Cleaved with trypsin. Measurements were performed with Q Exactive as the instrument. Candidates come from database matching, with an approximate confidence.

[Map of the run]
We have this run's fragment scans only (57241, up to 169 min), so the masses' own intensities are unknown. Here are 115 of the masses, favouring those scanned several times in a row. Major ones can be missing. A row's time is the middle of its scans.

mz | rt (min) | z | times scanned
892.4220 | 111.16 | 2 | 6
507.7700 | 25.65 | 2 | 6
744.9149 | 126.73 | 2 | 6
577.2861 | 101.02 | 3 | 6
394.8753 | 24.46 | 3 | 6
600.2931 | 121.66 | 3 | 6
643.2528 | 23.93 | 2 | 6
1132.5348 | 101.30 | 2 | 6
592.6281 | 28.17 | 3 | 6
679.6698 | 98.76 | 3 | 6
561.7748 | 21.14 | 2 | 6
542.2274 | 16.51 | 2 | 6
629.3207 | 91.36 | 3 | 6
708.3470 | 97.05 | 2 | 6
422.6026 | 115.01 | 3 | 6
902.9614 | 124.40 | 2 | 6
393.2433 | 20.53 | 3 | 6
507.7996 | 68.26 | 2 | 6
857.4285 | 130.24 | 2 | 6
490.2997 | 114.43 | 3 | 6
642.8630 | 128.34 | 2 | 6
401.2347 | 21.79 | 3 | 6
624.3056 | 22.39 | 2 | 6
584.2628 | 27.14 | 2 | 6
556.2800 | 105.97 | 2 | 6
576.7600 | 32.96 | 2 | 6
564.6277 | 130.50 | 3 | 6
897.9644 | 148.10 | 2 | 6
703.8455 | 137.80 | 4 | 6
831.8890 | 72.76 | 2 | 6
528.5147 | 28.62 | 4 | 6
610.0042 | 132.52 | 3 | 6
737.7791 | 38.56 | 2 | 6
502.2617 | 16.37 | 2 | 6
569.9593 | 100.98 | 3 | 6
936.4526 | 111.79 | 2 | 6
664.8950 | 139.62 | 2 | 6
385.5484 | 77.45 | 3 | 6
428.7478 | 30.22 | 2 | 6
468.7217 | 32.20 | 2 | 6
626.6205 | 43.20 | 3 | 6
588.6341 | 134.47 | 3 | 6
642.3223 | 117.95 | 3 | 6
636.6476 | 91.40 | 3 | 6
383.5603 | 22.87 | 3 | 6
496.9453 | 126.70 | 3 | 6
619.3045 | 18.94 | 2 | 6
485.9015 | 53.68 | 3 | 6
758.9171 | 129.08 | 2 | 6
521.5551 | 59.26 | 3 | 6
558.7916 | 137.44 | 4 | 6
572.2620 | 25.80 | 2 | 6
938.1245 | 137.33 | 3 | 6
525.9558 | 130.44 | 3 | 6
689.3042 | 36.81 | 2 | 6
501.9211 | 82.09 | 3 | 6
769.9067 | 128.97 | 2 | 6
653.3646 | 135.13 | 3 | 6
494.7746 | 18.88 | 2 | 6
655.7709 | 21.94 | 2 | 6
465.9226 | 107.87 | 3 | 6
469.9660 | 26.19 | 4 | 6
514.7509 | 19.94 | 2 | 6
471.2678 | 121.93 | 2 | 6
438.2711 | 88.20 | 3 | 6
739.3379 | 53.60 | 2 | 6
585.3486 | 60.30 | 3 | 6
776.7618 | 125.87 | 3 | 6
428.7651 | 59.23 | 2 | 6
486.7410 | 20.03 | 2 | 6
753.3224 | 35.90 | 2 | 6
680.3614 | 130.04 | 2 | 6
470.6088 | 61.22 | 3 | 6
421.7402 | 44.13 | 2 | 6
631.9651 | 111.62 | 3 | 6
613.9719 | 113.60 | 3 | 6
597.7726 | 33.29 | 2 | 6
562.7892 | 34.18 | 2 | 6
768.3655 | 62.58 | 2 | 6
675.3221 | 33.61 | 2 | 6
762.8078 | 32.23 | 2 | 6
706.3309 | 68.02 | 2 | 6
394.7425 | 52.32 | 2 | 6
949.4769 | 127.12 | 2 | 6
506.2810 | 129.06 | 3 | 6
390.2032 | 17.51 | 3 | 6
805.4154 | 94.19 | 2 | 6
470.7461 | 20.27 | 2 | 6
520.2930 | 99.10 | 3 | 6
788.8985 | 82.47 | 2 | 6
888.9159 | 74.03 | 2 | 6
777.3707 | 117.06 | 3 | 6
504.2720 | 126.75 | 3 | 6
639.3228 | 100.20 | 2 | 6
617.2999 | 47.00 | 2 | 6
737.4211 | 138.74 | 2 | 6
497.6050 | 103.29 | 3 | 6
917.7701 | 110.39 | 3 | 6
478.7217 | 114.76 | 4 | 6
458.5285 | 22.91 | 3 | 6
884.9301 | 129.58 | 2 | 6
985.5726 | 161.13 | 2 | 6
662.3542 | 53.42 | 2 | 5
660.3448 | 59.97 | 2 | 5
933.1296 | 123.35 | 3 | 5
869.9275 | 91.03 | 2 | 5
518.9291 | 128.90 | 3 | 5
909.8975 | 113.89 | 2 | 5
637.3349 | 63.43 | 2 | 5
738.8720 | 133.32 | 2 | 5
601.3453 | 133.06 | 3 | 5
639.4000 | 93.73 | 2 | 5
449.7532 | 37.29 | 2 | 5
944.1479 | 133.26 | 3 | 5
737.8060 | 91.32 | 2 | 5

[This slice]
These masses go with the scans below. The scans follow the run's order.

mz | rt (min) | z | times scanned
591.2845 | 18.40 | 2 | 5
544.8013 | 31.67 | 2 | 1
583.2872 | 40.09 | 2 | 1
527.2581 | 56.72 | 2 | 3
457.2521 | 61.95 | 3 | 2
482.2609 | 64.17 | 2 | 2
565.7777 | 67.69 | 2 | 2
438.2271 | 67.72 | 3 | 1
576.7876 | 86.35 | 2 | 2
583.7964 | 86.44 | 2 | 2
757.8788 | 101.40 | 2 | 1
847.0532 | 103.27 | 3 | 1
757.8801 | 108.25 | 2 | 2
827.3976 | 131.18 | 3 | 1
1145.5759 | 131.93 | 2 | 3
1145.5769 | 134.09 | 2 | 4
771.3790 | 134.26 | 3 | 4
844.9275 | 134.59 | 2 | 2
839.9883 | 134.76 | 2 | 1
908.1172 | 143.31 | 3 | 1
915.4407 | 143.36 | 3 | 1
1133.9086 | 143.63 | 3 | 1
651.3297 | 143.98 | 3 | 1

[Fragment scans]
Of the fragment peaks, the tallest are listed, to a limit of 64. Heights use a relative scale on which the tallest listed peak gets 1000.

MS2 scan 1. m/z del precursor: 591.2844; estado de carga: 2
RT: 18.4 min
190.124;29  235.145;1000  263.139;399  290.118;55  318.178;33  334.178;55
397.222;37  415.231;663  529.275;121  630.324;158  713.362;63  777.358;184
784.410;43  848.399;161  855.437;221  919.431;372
What each peak is:
mz,ion
235.145,a2
263.139,b2
290.118,int(AAM(+15.99))
318.178,y4
334.178,b3
415.231,y5
630.324,y7
713.362,y8-CH4SO
777.358,y8
848.399,y9
855.437,y10-CH4SO
919.431,y10
Best hit: YVAAM(+15.99)NTPGGGK
Confidence in the match: 98%
Alternatives: none in contention

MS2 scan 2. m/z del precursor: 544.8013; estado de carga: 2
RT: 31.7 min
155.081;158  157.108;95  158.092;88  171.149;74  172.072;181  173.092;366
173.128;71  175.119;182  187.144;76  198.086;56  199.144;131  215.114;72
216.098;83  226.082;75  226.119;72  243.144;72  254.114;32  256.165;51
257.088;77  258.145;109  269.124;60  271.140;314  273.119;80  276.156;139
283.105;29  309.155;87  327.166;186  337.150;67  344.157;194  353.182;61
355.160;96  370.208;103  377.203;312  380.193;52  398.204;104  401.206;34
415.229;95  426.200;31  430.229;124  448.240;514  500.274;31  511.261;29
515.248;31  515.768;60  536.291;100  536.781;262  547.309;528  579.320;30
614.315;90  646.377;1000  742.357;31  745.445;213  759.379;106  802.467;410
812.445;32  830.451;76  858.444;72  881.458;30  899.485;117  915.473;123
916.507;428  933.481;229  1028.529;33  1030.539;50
What each peak is:
mz,ion
155.081,b2-H2O
171.149,int(VV-CO)
172.072,int(NG)
173.092,b2
198.086,int(TN-H2O)
199.144,int(VV)
216.098,int(TN)
256.165,int(GVV)
258.145,y2-H2O
269.124,b3-H2O
271.140,int(NGV)
273.119,int(TNG)
276.156,y2
344.157,b4
370.208,int(NGVV)
377.203,y3
401.206,int(VATE)
426.200,b5-NH3
430.229,y4-H2O
448.240,y4
500.274,y10-H2O 2+
536.291,precursor-NH3 2+
547.309,y5
646.377,y6
745.445,y7
802.467,y8
899.485,y9-NH3
916.507,y9
Best hit: ATNGVVVATEK
Confidence in the match: 99%
Alternatives: none in contention

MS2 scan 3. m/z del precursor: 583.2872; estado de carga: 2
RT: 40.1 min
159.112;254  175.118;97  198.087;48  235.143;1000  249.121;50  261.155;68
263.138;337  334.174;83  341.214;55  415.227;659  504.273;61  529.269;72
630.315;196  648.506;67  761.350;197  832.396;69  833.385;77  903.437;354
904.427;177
Against scan 1, the neutral mass is about 15.99 Da lighter. Recurring here: that scan's b2, b3, y5 and y7. Moved by the same mass: that scan's y8 to 761.350, y9 to 832.396, y10 to 903.437.
What each peak is:
mz,ion
235.143,a2
261.155,y3
263.138,b2
334.174,b3
415.227,y5
630.315,y7
761.350,y8
832.396,y9
903.437,y10
Best hit: YVAAMNTPGGGK
Confidence in the match: 99%
Alternatives: none in contention

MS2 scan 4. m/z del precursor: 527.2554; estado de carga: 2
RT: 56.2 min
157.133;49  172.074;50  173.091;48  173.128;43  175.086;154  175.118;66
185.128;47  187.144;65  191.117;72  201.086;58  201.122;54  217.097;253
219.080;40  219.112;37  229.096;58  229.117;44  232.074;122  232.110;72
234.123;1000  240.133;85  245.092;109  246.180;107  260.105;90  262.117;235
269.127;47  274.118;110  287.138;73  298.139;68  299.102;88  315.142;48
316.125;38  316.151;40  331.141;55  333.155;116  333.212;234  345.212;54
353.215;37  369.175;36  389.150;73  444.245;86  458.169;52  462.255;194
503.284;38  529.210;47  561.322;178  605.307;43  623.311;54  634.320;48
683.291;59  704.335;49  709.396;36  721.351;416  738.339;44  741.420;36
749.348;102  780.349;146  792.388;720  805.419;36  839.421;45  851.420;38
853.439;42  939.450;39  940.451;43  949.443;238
What each peak is:
mz,ion
191.117,int(FA-CO)
201.122,int(VE-CO)
219.112,int(FA)
229.117,int(VE)
232.074,int(AC(+57.02))
232.110,int(C(+57.02)V-CO)
234.123,a2
245.092,b2-NH3
246.180,y2
260.105,int(C(+57.02)V)
262.117,b2
298.139,int(VES-H2O)
315.142,b3-H2O
316.125,b3-NH3
316.151,int(VES)
331.141,int(AC(+57.02)V)
333.155,b3
333.212,y3
389.150,int(C(+57.02)VE)
444.245,y4-H2O
462.255,y4
561.322,y5
721.351,y6
792.388,y7
939.450,y8
940.451,y8 isotope
Best hit: NFAC(+57.02)VESVK
Confidence in the match: 99%
Alternatives: none in contention

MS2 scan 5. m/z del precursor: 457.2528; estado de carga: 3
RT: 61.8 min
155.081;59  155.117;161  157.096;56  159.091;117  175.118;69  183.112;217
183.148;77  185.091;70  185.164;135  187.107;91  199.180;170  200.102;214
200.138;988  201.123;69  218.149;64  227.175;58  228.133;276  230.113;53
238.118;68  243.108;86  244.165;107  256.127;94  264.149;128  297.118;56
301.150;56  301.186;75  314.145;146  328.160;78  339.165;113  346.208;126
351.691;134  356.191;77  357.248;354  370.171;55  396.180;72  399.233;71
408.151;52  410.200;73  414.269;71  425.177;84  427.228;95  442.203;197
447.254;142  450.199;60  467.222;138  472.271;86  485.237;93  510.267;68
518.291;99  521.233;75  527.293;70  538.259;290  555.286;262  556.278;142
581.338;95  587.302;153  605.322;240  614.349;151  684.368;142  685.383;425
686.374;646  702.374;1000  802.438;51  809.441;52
What each peak is:
mz,ion
200.102,b3
200.138,y2-H2O
201.123,y2-NH3
218.149,y2
230.113,int(ATG)
238.118,int(PSA-H2O)
256.127,int(PSA)
301.150,int(ATGA)
314.145,int(AQN)
328.160,b4
346.208,y4
351.691,y8 2+
356.191,int(QNI)
425.177,b5-NH3
427.228,int(AQNI)
442.203,b5
447.254,y5
518.291,y6
527.293,a6
538.259,b6-NH3
555.286,b6
605.322,y7
684.368,y8-H2O
702.374,y8
Best hit: GAAQNIIPSATGAAK
Confidence in the match: 99%
Alternatives: none in contention

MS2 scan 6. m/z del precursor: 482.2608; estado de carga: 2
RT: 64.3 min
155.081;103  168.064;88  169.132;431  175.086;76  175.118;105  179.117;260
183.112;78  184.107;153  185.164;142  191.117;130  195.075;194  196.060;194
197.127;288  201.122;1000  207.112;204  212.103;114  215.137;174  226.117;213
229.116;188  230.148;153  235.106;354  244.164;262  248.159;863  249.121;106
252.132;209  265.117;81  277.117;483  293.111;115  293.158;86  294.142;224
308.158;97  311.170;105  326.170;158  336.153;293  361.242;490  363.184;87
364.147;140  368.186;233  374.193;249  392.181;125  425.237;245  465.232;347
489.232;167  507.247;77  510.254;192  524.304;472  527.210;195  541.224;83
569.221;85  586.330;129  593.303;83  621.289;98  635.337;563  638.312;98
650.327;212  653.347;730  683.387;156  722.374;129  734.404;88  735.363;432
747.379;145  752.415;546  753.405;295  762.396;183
What each peak is:
mz,ion
184.107,a2
195.075,b2-NH3
212.103,b2
230.148,y2-H2O
248.159,y2
293.158,b3-H2O
294.142,b3-NH3
308.158,int(PVE-H2O)
311.170,b3
326.170,int(PVE)
361.242,y3
392.181,int(VEY)
425.237,y7 2+
489.232,int(PVEY)
524.304,y4
635.337,y5-H2O
653.347,y5
734.404,y6-H2O
752.415,y6
Best hit: NPVEYLTK
Confidence in the match: 99%
Alternatives: none in contention

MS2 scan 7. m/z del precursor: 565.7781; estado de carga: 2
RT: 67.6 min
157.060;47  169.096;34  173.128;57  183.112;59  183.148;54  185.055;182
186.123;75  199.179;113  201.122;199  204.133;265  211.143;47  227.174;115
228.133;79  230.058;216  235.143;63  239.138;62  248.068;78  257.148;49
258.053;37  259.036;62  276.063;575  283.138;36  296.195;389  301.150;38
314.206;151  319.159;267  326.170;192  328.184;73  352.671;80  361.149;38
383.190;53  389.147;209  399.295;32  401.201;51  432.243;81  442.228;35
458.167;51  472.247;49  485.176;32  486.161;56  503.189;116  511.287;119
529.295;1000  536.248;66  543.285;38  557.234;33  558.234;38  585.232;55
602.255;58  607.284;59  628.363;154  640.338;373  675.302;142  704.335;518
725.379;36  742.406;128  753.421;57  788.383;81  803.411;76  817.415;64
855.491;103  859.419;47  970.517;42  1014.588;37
What each peak is:
mz,ion
183.148,int(PL-CO)
186.123,y2-H2O
204.133,y2
211.143,int(PL)
228.133,int(LN)
248.068,a2
258.053,b2-H2O
276.063,b2
301.150,y3-H2O
319.159,y3
326.170,int(PLD)
361.149,a3
383.190,int(PLDG)
389.147,b3
432.243,y4
442.228,int(DLNV)
485.176,b4-H2O
486.161,b4-NH3
503.189,b4
511.287,y5-H2O
529.295,y5
585.232,b5-NH3
602.255,b5
628.363,y6
725.379,y7-NH3
742.406,y7
855.491,y8
970.517,y9
Best hit: C(+57.02)DLNVPLDGK
Confidence in the match: 99%
Alternatives: none in contention

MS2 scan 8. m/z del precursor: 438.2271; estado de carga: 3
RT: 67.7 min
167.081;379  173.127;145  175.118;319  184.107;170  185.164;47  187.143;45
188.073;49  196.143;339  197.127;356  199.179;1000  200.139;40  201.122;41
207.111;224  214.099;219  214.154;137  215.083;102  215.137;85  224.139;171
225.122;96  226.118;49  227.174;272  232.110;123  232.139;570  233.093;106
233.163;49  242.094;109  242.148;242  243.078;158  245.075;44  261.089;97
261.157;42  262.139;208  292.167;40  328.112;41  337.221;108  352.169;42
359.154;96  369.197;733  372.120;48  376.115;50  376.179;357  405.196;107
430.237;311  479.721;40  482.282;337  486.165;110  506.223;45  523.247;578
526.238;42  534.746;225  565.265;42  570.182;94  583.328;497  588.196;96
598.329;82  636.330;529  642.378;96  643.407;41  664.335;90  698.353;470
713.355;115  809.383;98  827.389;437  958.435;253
What each peak is:
mz,ion
175.118,y1
187.143,int(TL-CO)
197.127,int(TL-H2O)
199.179,a2
214.154,int(LQ-CO)
215.137,int(TL)
227.174,b2
232.139,y2
233.093,int(ME-CO)
242.148,int(LQ)
243.078,int(ME-H2O)
245.075,int(ED)
261.089,int(ME)
292.167,y5 2+
337.221,b3-H2O
352.169,y3-NH3
369.197,y3
376.115,int(MED)
405.196,y7-H2O 2+
479.721,y8 2+
482.282,y4
534.746,y9-H2O 2+
583.328,y5
698.353,y6
809.383,y7-H2O
827.389,y7
958.435,y8
Best hit: LLQMEDTLHGR
Confidence in the match: 99%
Alternatives: none in contention

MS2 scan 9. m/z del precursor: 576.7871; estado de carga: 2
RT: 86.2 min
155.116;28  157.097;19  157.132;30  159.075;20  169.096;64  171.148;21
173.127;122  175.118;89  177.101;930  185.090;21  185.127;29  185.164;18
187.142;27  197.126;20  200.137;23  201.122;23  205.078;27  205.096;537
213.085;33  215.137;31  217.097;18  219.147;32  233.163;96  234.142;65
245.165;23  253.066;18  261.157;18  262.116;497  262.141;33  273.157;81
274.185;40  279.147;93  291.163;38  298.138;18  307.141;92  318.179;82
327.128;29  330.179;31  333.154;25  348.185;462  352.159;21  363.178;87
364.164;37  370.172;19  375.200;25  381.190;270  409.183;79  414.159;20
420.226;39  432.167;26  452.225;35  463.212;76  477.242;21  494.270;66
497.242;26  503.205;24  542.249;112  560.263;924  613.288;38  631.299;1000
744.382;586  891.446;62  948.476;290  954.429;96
What each peak is:
mz,ion
157.132,int(IA-CO)
169.096,int(AP)
177.101,a2
185.090,int(PD-CO)
185.127,int(IA)
205.096,b2
213.085,int(PD)
233.163,int(FI-CO)
234.142,y2
261.157,int(FI)
262.116,b3
273.157,y3-H2O
291.163,y3
318.179,int(GFI)
327.128,int(PDGG)
330.179,y4-H2O
348.185,y4
381.190,a4
409.183,b4
414.159,int(PDGGS)
463.212,y5
542.249,y6-H2O
560.263,y6
613.288,y7-H2O
631.299,y7
744.382,y8
891.446,y9
948.476,y10
Best hit: GFGFIAPDGGSK
Confidence in the match: 99%
Alternatives: none in contention

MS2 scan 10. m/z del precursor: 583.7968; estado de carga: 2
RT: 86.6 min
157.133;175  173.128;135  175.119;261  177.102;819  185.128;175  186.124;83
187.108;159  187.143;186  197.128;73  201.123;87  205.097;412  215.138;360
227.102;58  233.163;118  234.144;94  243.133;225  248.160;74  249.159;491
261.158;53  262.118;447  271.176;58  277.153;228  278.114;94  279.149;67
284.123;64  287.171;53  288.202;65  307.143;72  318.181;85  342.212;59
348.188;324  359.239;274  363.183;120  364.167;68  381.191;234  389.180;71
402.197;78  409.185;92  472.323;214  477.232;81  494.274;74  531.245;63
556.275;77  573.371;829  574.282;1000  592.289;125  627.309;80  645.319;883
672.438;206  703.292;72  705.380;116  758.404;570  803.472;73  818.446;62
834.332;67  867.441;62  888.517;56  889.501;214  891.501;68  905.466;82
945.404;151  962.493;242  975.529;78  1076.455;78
What each peak is: none made
Best hit: no reliable match

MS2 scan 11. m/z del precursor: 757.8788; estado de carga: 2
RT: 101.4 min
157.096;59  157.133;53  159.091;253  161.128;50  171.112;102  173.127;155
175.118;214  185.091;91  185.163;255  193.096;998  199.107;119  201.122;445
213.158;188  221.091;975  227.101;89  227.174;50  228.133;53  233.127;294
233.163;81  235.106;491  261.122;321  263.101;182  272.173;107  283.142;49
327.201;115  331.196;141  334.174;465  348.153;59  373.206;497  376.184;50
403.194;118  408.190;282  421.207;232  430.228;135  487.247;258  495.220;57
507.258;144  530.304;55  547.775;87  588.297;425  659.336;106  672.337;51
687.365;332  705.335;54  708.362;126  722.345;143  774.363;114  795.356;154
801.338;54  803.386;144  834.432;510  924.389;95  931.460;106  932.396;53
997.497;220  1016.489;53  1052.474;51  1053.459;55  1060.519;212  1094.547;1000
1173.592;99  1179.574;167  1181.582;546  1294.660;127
What each peak is: none made
Best hit: none found

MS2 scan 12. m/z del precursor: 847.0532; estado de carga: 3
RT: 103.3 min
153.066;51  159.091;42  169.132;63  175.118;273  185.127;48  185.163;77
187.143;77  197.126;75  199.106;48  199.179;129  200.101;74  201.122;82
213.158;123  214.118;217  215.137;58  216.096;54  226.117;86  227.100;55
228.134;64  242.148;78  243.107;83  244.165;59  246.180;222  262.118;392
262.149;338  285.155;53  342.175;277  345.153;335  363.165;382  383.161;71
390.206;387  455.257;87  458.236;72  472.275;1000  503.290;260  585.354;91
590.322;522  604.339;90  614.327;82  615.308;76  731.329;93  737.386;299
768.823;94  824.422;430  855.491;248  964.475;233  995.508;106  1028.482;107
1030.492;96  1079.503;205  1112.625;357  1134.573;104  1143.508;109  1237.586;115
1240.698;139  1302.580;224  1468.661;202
What each peak is:
mz,ion
175.118,y1
262.118,b2
262.149,y2
345.153,b3-H2O
363.165,b3
390.206,y3
458.236,b4-H2O
503.290,y4
590.322,y5
614.327,b6-H2O
615.308,b6-NH3
1028.482,y9
1143.508,y10
Best hit: FNTIGVSDGISM(+15.99)GTDGMSYSLQSR
Confidence in the match: 85%
Alternatives: none of these [15%]

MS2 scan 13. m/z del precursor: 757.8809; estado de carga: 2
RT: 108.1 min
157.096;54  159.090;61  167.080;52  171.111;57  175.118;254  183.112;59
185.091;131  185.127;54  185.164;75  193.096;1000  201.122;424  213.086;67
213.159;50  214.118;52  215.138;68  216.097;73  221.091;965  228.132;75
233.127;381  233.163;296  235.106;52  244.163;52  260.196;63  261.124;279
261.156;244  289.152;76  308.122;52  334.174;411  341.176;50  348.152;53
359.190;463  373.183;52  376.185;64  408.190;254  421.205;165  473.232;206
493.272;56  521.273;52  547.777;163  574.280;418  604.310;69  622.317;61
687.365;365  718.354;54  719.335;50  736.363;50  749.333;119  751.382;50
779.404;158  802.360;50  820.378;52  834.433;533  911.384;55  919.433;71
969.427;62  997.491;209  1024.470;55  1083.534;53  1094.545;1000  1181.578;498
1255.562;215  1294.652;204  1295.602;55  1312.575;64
What each peak is: none made
Best hit: unidentified

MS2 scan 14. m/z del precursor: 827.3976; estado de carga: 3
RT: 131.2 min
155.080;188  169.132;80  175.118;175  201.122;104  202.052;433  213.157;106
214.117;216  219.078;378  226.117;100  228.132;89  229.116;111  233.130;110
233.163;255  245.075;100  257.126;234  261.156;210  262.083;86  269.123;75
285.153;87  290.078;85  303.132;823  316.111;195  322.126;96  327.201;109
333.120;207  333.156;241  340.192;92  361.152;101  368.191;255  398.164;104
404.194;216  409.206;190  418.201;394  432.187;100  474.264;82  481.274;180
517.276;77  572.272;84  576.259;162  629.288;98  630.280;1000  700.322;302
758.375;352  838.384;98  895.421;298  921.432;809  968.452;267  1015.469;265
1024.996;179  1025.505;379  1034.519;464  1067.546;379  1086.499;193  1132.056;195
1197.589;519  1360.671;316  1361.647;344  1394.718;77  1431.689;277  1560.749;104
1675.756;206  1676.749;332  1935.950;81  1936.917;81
What each peak is:
mz,ion
155.080,b2-CH4SO
175.118,y1
201.122,int(ID-CO)
213.157,int(VL)
214.117,int(GGV)
219.078,b2
229.116,int(ID)
233.163,int(LF-CO)
245.075,int(DE)
261.156,int(LF)
262.083,int(M(+15.99)GG)
269.123,b4-CH4SO
316.111,int(DEA)
327.201,int(GGVL)
333.120,b4
361.152,int(M(+15.99)GGV)
368.191,b5-CH4SO
404.194,a5
418.201,y3
432.187,b5
481.274,b6-CH4SO
630.280,y5
758.375,y6
838.384,y13 2+
921.432,y7
968.452,y15 2+
1024.996,y16 2+
1025.505,y16 2+ isotope
1034.519,y8
1197.589,y9
1360.671,y10
1431.689,y11
1560.749,y12
1675.756,y13
1676.749,y13 isotope
Best hit: AM(+15.99)GGVLFIDEAYYLYKPDNER
Confidence in the match: 99%
Alternatives: none in contention

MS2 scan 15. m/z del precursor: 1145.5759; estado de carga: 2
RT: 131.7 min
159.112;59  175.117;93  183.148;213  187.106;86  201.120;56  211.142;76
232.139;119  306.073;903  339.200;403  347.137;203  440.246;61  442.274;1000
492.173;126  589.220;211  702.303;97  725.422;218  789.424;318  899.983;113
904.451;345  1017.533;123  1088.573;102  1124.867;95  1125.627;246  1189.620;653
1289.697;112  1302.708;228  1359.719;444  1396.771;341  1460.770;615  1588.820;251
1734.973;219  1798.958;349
What each peak is:
mz,ion
159.112,a2
175.117,y1
183.148,int(IP-CO)
187.106,b2
201.120,int(SI)
211.142,int(IP)
232.139,y2
347.137,b3
442.274,y4
589.220,b5
702.303,b6
1088.573,y10
1189.620,y11
1302.708,y12
1359.719,y13
1460.770,y14
1588.820,y15
Best hit: SVC(+57.02)EP(+15.99)LQTGITSIDSMIPIGR
Confidence in the match: 98%
Alternatives: none in contention

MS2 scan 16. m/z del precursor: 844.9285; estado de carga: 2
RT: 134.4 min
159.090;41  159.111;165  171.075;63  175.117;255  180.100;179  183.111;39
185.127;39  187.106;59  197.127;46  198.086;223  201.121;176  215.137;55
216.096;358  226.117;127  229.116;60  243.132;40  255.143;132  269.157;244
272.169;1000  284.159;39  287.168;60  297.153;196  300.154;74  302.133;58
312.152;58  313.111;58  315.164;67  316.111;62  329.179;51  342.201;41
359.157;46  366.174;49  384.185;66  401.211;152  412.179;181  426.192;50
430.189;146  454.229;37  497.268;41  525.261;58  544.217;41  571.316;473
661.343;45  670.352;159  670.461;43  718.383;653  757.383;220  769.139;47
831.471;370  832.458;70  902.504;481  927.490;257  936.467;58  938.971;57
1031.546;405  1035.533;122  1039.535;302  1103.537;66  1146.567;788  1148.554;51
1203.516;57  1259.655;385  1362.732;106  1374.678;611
What each peak is:
mz,ion
159.111,int(SV-CO)
175.117,y1
185.127,int(AL)
187.106,int(SV)
198.086,b3-H2O
201.121,int(DL-CO)
215.137,int(LE-CO)
216.096,b3
229.116,int(DL)
243.132,int(LE)
255.143,y2-NH3
272.169,y2
287.168,a4
297.153,b4-H2O
300.154,int(GLE)
302.133,int(SVD)
315.164,b4
316.111,int(DEA)
359.157,int(GSVD)
384.185,y3-NH3
401.211,y3
412.179,b5-H2O
430.189,b5
497.268,y4-NH3
525.261,b6-H2O
571.316,y5
718.383,y6
831.471,y7
902.504,y8
1031.546,y9
1146.567,y10
1259.655,y11
1374.678,y12
Best hit: AGSVDLDEALFGLEPR
Confidence in the match: 99%
Alternatives: none in contention

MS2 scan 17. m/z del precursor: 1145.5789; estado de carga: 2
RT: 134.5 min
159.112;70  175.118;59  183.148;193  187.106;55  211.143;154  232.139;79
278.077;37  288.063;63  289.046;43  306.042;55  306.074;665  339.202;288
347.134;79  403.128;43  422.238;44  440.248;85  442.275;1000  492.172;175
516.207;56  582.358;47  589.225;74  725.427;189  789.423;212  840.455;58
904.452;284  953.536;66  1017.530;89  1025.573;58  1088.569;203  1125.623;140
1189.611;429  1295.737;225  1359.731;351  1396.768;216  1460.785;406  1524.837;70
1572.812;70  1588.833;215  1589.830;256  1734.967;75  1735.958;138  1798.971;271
Same precursor as scan 15, but 3 min later. Recurring here: that scan's y1, y2, y4, y10, y11, y13, y14 and y15.
What each peak is:
mz,ion
159.112,a2
175.118,y1
183.148,int(IP-CO)
187.106,b2
211.143,int(IP)
232.139,y2
347.134,b3
403.128,int(C(+57.02)EP(+15.99))
442.275,y4
516.207,int(C(+57.02)EP(+15.99)L)
589.225,b5
1088.569,y10
1189.611,y11
1359.731,y13
1460.785,y14
1588.833,y15
1589.830,y15 isotope
Best hit: SVC(+57.02)EP(+15.99)LQTGITSIDSMIPIGR
Confidence in the match: 90%
Alternatives: none in contention

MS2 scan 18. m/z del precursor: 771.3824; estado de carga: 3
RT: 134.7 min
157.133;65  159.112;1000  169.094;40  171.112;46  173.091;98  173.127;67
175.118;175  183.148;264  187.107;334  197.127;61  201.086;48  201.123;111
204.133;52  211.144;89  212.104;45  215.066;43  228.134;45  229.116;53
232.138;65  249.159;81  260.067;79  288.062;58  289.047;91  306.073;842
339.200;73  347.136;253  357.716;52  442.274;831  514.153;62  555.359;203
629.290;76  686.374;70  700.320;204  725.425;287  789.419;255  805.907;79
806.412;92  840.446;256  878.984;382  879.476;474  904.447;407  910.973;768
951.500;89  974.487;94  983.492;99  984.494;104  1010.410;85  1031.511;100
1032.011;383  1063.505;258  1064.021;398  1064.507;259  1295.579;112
What each peak is:
mz,ion
159.112,a2
169.094,b2-H2O
175.118,y1
187.107,b2
232.138,y2
339.200,int(PLQ)
347.136,b3
442.274,y4
555.359,y5
725.425,y7-CH4SO
789.419,y7
840.446,y8-CH4SO
904.447,y8
974.487,y18-H2O 2+
983.492,y18 2+
1031.511,y19-CH4SO 2+
1063.505,y19 2+
1295.579,b12
Best hit: SVC(+57.02)EPLQTGITSIDSM(+15.99)IPIGR + a sodium ion in place of a proton (+21.982 Da) (site open)
Confidence in the match: 40%
Alternatives: none of these [60%]

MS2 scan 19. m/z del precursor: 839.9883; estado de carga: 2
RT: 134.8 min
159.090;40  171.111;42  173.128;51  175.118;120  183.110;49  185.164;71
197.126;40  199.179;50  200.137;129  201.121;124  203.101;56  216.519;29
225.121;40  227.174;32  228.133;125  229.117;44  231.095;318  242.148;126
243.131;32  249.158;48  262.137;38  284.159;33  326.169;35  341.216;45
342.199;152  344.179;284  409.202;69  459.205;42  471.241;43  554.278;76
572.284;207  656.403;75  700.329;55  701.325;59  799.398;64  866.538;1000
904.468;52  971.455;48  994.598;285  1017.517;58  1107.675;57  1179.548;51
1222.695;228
What each peak is: none made
Best hit: unknown

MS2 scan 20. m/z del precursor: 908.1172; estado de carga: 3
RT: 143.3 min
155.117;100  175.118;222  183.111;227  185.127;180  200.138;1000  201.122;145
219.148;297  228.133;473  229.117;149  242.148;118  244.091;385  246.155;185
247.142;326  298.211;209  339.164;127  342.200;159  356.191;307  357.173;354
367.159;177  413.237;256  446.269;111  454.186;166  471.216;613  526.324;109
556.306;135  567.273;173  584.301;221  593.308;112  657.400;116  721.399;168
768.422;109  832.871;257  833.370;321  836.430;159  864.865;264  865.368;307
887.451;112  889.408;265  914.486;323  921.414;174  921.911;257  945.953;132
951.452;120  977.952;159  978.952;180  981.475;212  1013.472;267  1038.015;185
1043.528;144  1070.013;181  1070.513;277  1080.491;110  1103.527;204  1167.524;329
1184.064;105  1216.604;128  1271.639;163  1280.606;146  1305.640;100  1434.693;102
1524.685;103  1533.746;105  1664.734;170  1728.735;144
What each peak is:
mz,ion
175.118,y1
183.111,int(LS-H2O)
185.127,int(IA)
200.138,a2
201.122,int(LS)
228.133,b2
229.117,int(DI)
242.148,int(LQ)
244.091,int(QD)
298.211,int(IIA)
339.164,b3-NH3
342.200,int(DII)
356.191,b3
357.173,int(LQD)
413.237,int(DIIA)
454.186,b4-NH3
471.216,b4
556.306,a5
567.273,b5-NH3
584.301,b5
593.308,y5
721.399,y6
768.422,b7
832.871,y15-CH4SO 2+
833.370,y15-CH4SO 2+ isotope
836.430,y7
864.865,y15 2+
865.368,y15 2+ isotope
889.408,y16-CH4SO 2+
921.414,y16 2+
921.911,y16 2+ isotope
945.953,y17-CH4SO 2+
951.452,y8
977.952,y17 2+
981.475,y18-CH4SO 2+
1013.472,y18 2+
1038.015,y19-CH4SO 2+
1070.013,y19 2+
1070.513,y19 2+ isotope
1080.491,y9
1167.524,y10
1184.064,y21 2+
1280.606,y11
1524.685,y13
1664.734,y15-CH4SO
1728.735,y15
Best hit: NLQDIIAILGM(+15.99)DELSEDDKMTVSR
Confidence in the match: 99%
Alternatives: none in contention

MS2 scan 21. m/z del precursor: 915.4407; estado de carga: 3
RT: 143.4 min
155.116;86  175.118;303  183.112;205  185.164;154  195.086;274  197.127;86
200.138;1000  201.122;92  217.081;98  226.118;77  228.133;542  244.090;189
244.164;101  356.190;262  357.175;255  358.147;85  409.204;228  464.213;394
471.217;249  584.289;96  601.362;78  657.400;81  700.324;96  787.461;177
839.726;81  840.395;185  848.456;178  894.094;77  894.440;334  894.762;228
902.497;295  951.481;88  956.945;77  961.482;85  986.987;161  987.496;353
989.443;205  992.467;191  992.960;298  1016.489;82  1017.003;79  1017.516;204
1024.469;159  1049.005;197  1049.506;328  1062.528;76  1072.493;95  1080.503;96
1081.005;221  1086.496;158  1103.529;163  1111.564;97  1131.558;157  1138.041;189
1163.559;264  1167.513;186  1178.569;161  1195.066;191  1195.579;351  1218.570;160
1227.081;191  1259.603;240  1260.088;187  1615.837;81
What each peak is:
mz,ion
175.118,y1
200.138,a2
228.133,b2
356.190,b3
357.175,int(LQD)
471.217,b4
839.726,y22 3+
992.467,y18-CH4SO 2+
1024.469,y18 2+
1049.005,y19-CH4SO 2+
1049.506,y19-CH4SO 2+ isotope
1072.493,y19-NH3 2+
1080.503,y9
1081.005,y19 2+
1195.066,y21 2+
Best hit: NLQDIIAILGM(+15.99)DELSEDDKMTVSR + a sodium ion in place of a proton (+21.982 Da) (site open)
Confidence in the match: 40%
Alternatives: none of these [60%]

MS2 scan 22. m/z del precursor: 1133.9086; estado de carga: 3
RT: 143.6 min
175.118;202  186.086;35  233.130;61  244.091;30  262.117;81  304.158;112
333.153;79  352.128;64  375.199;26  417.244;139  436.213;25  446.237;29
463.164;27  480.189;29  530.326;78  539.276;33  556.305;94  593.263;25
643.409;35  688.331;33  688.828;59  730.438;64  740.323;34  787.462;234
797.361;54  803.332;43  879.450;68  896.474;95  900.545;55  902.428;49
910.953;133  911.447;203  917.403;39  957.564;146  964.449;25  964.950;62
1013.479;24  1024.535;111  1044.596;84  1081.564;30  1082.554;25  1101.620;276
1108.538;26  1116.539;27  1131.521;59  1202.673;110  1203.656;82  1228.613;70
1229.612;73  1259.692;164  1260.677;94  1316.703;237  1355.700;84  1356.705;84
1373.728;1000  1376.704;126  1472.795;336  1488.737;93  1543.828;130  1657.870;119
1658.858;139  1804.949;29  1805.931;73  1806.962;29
What each peak is:
mz,ion
175.118,y1
186.086,int(QG)
262.117,int(FN)
304.158,y2
333.153,int(QGF)
352.128,int(GFM(+15.99))
417.244,y3
446.237,int(LQGF)
480.189,int(QGFM(+15.99))
530.326,y4
643.409,y5
730.438,y6
787.462,y7
900.545,y8
957.564,y9
1013.479,b18 2+
1044.596,y10
1101.620,y11
1202.673,y12
1259.692,y13
1316.703,y14
1355.700,y15-H2O
1356.705,y15-NH3
1373.728,y15
1472.795,y16
1543.828,y17
1657.870,y18
1804.949,y19
Best hit: KLADNC(+57.02)SNLQGFM(+15.99)VFNAVGGGTGSGLGSLLLER selected as M+1
Confidence in the match: 80%
Alternatives: none of these [20%]

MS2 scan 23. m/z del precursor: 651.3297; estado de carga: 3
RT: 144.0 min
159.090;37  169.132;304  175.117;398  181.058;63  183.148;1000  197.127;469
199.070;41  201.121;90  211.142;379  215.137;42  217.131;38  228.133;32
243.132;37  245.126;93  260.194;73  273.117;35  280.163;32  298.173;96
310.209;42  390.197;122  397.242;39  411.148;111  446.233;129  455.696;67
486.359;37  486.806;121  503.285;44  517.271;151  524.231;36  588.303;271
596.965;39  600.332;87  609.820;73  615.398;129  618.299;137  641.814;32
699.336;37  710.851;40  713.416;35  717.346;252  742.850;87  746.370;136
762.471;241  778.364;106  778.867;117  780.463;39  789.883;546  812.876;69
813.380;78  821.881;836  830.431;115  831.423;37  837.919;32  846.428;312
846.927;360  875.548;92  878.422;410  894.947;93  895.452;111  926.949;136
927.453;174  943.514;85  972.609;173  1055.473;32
What each peak is:
mz,ion
169.132,a2
175.117,y1
183.148,int(PI-CO)
197.127,b2
201.121,int(IS)
211.142,int(PI)
215.137,int(LE-CO)
228.133,int(AGV)
243.132,int(LE)
273.117,y2-NH3
280.163,int(PIS-H2O)
298.173,int(PIS)
310.209,b3
397.242,b4
446.233,y4
517.271,y5
588.303,y6
618.299,y18 3+
699.336,y13 2+
710.851,y14-CH4SO 2+
717.346,y7
742.850,y14 2+
746.370,y15-CH4SO 2+
778.364,y15 2+
778.867,y15 2+ isotope
789.883,y16-CH4SO 2+
812.876,y16-H2O 2+
813.380,y16-NH3 2+
821.881,y16 2+
830.431,y8
846.428,y17-CH4SO 2+
846.927,y17-CH4SO 2+ isotope
878.422,y17 2+
894.947,y18-CH4SO 2+
895.452,y18-CH4SO 2+ isotope
926.949,y18 2+
927.453,y18 2+ isotope
943.514,y9
Best hit: VPISASDVAM(+15.99)LLEAAGVDR + a sodium ion in place of a proton (+21.982 Da) (site open)
Confidence in the match: 90%
Alternatives: none in contention

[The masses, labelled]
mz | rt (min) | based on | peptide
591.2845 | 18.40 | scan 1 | YVAAM(+15.99)NTPGGGK
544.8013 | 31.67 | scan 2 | ATNGVVVATEK
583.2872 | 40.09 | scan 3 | YVAAMNTPGGGK
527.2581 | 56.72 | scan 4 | NFAC(+57.02)VESVK
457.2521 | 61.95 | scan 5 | GAAQNIIPSATGAAK
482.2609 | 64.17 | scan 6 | NPVEYLTK
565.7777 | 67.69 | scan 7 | C(+57.02)DLNVPLDGK
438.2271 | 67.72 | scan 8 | LLQMEDTLHGR
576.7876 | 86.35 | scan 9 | GFGFIAPDGGSK
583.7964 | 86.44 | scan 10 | unlabelled
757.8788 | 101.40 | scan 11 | unlabelled
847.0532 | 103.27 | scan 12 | FNTIGVSDGISM(+15.99)GTDGMSYSLQSR
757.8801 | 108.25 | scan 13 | unlabelled
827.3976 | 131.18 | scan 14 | AM(+15.99)GGVLFIDEAYYLYKPDNER
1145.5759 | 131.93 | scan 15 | SVC(+57.02)EP(+15.99)LQTGITSIDSMIPIGR
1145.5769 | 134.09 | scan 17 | SVC(+57.02)EP(+15.99)LQTGITSIDSMIPIGR
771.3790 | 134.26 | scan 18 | SVC(+57.02)EPLQTGITSIDSM(+15.99)IPIGR plus a sodium ion in place of a proton (+21.982 Da), site not determined (only a guess)
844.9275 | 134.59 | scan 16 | AGSVDLDEALFGLEPR
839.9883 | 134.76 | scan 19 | unlabelled
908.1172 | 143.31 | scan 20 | NLQDIIAILGM(+15.99)DELSEDDKMTVSR
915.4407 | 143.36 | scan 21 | NLQDIIAILGM(+15.99)DELSEDDKMTVSR, carrying a sodium ion in place of a proton (+21.982 Da) at an undetermined site (only a guess)
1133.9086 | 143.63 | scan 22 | KLADNC(+57.02)SNLQGFM(+15.99)VFNAVGGGTGSGLGSLLLER selected as M+1 (uncertain)
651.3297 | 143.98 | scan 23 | VPISASDVAM(+15.99)LLEAAGVDR plus a sodium ion in place of a proton (+21.982 Da), site not determined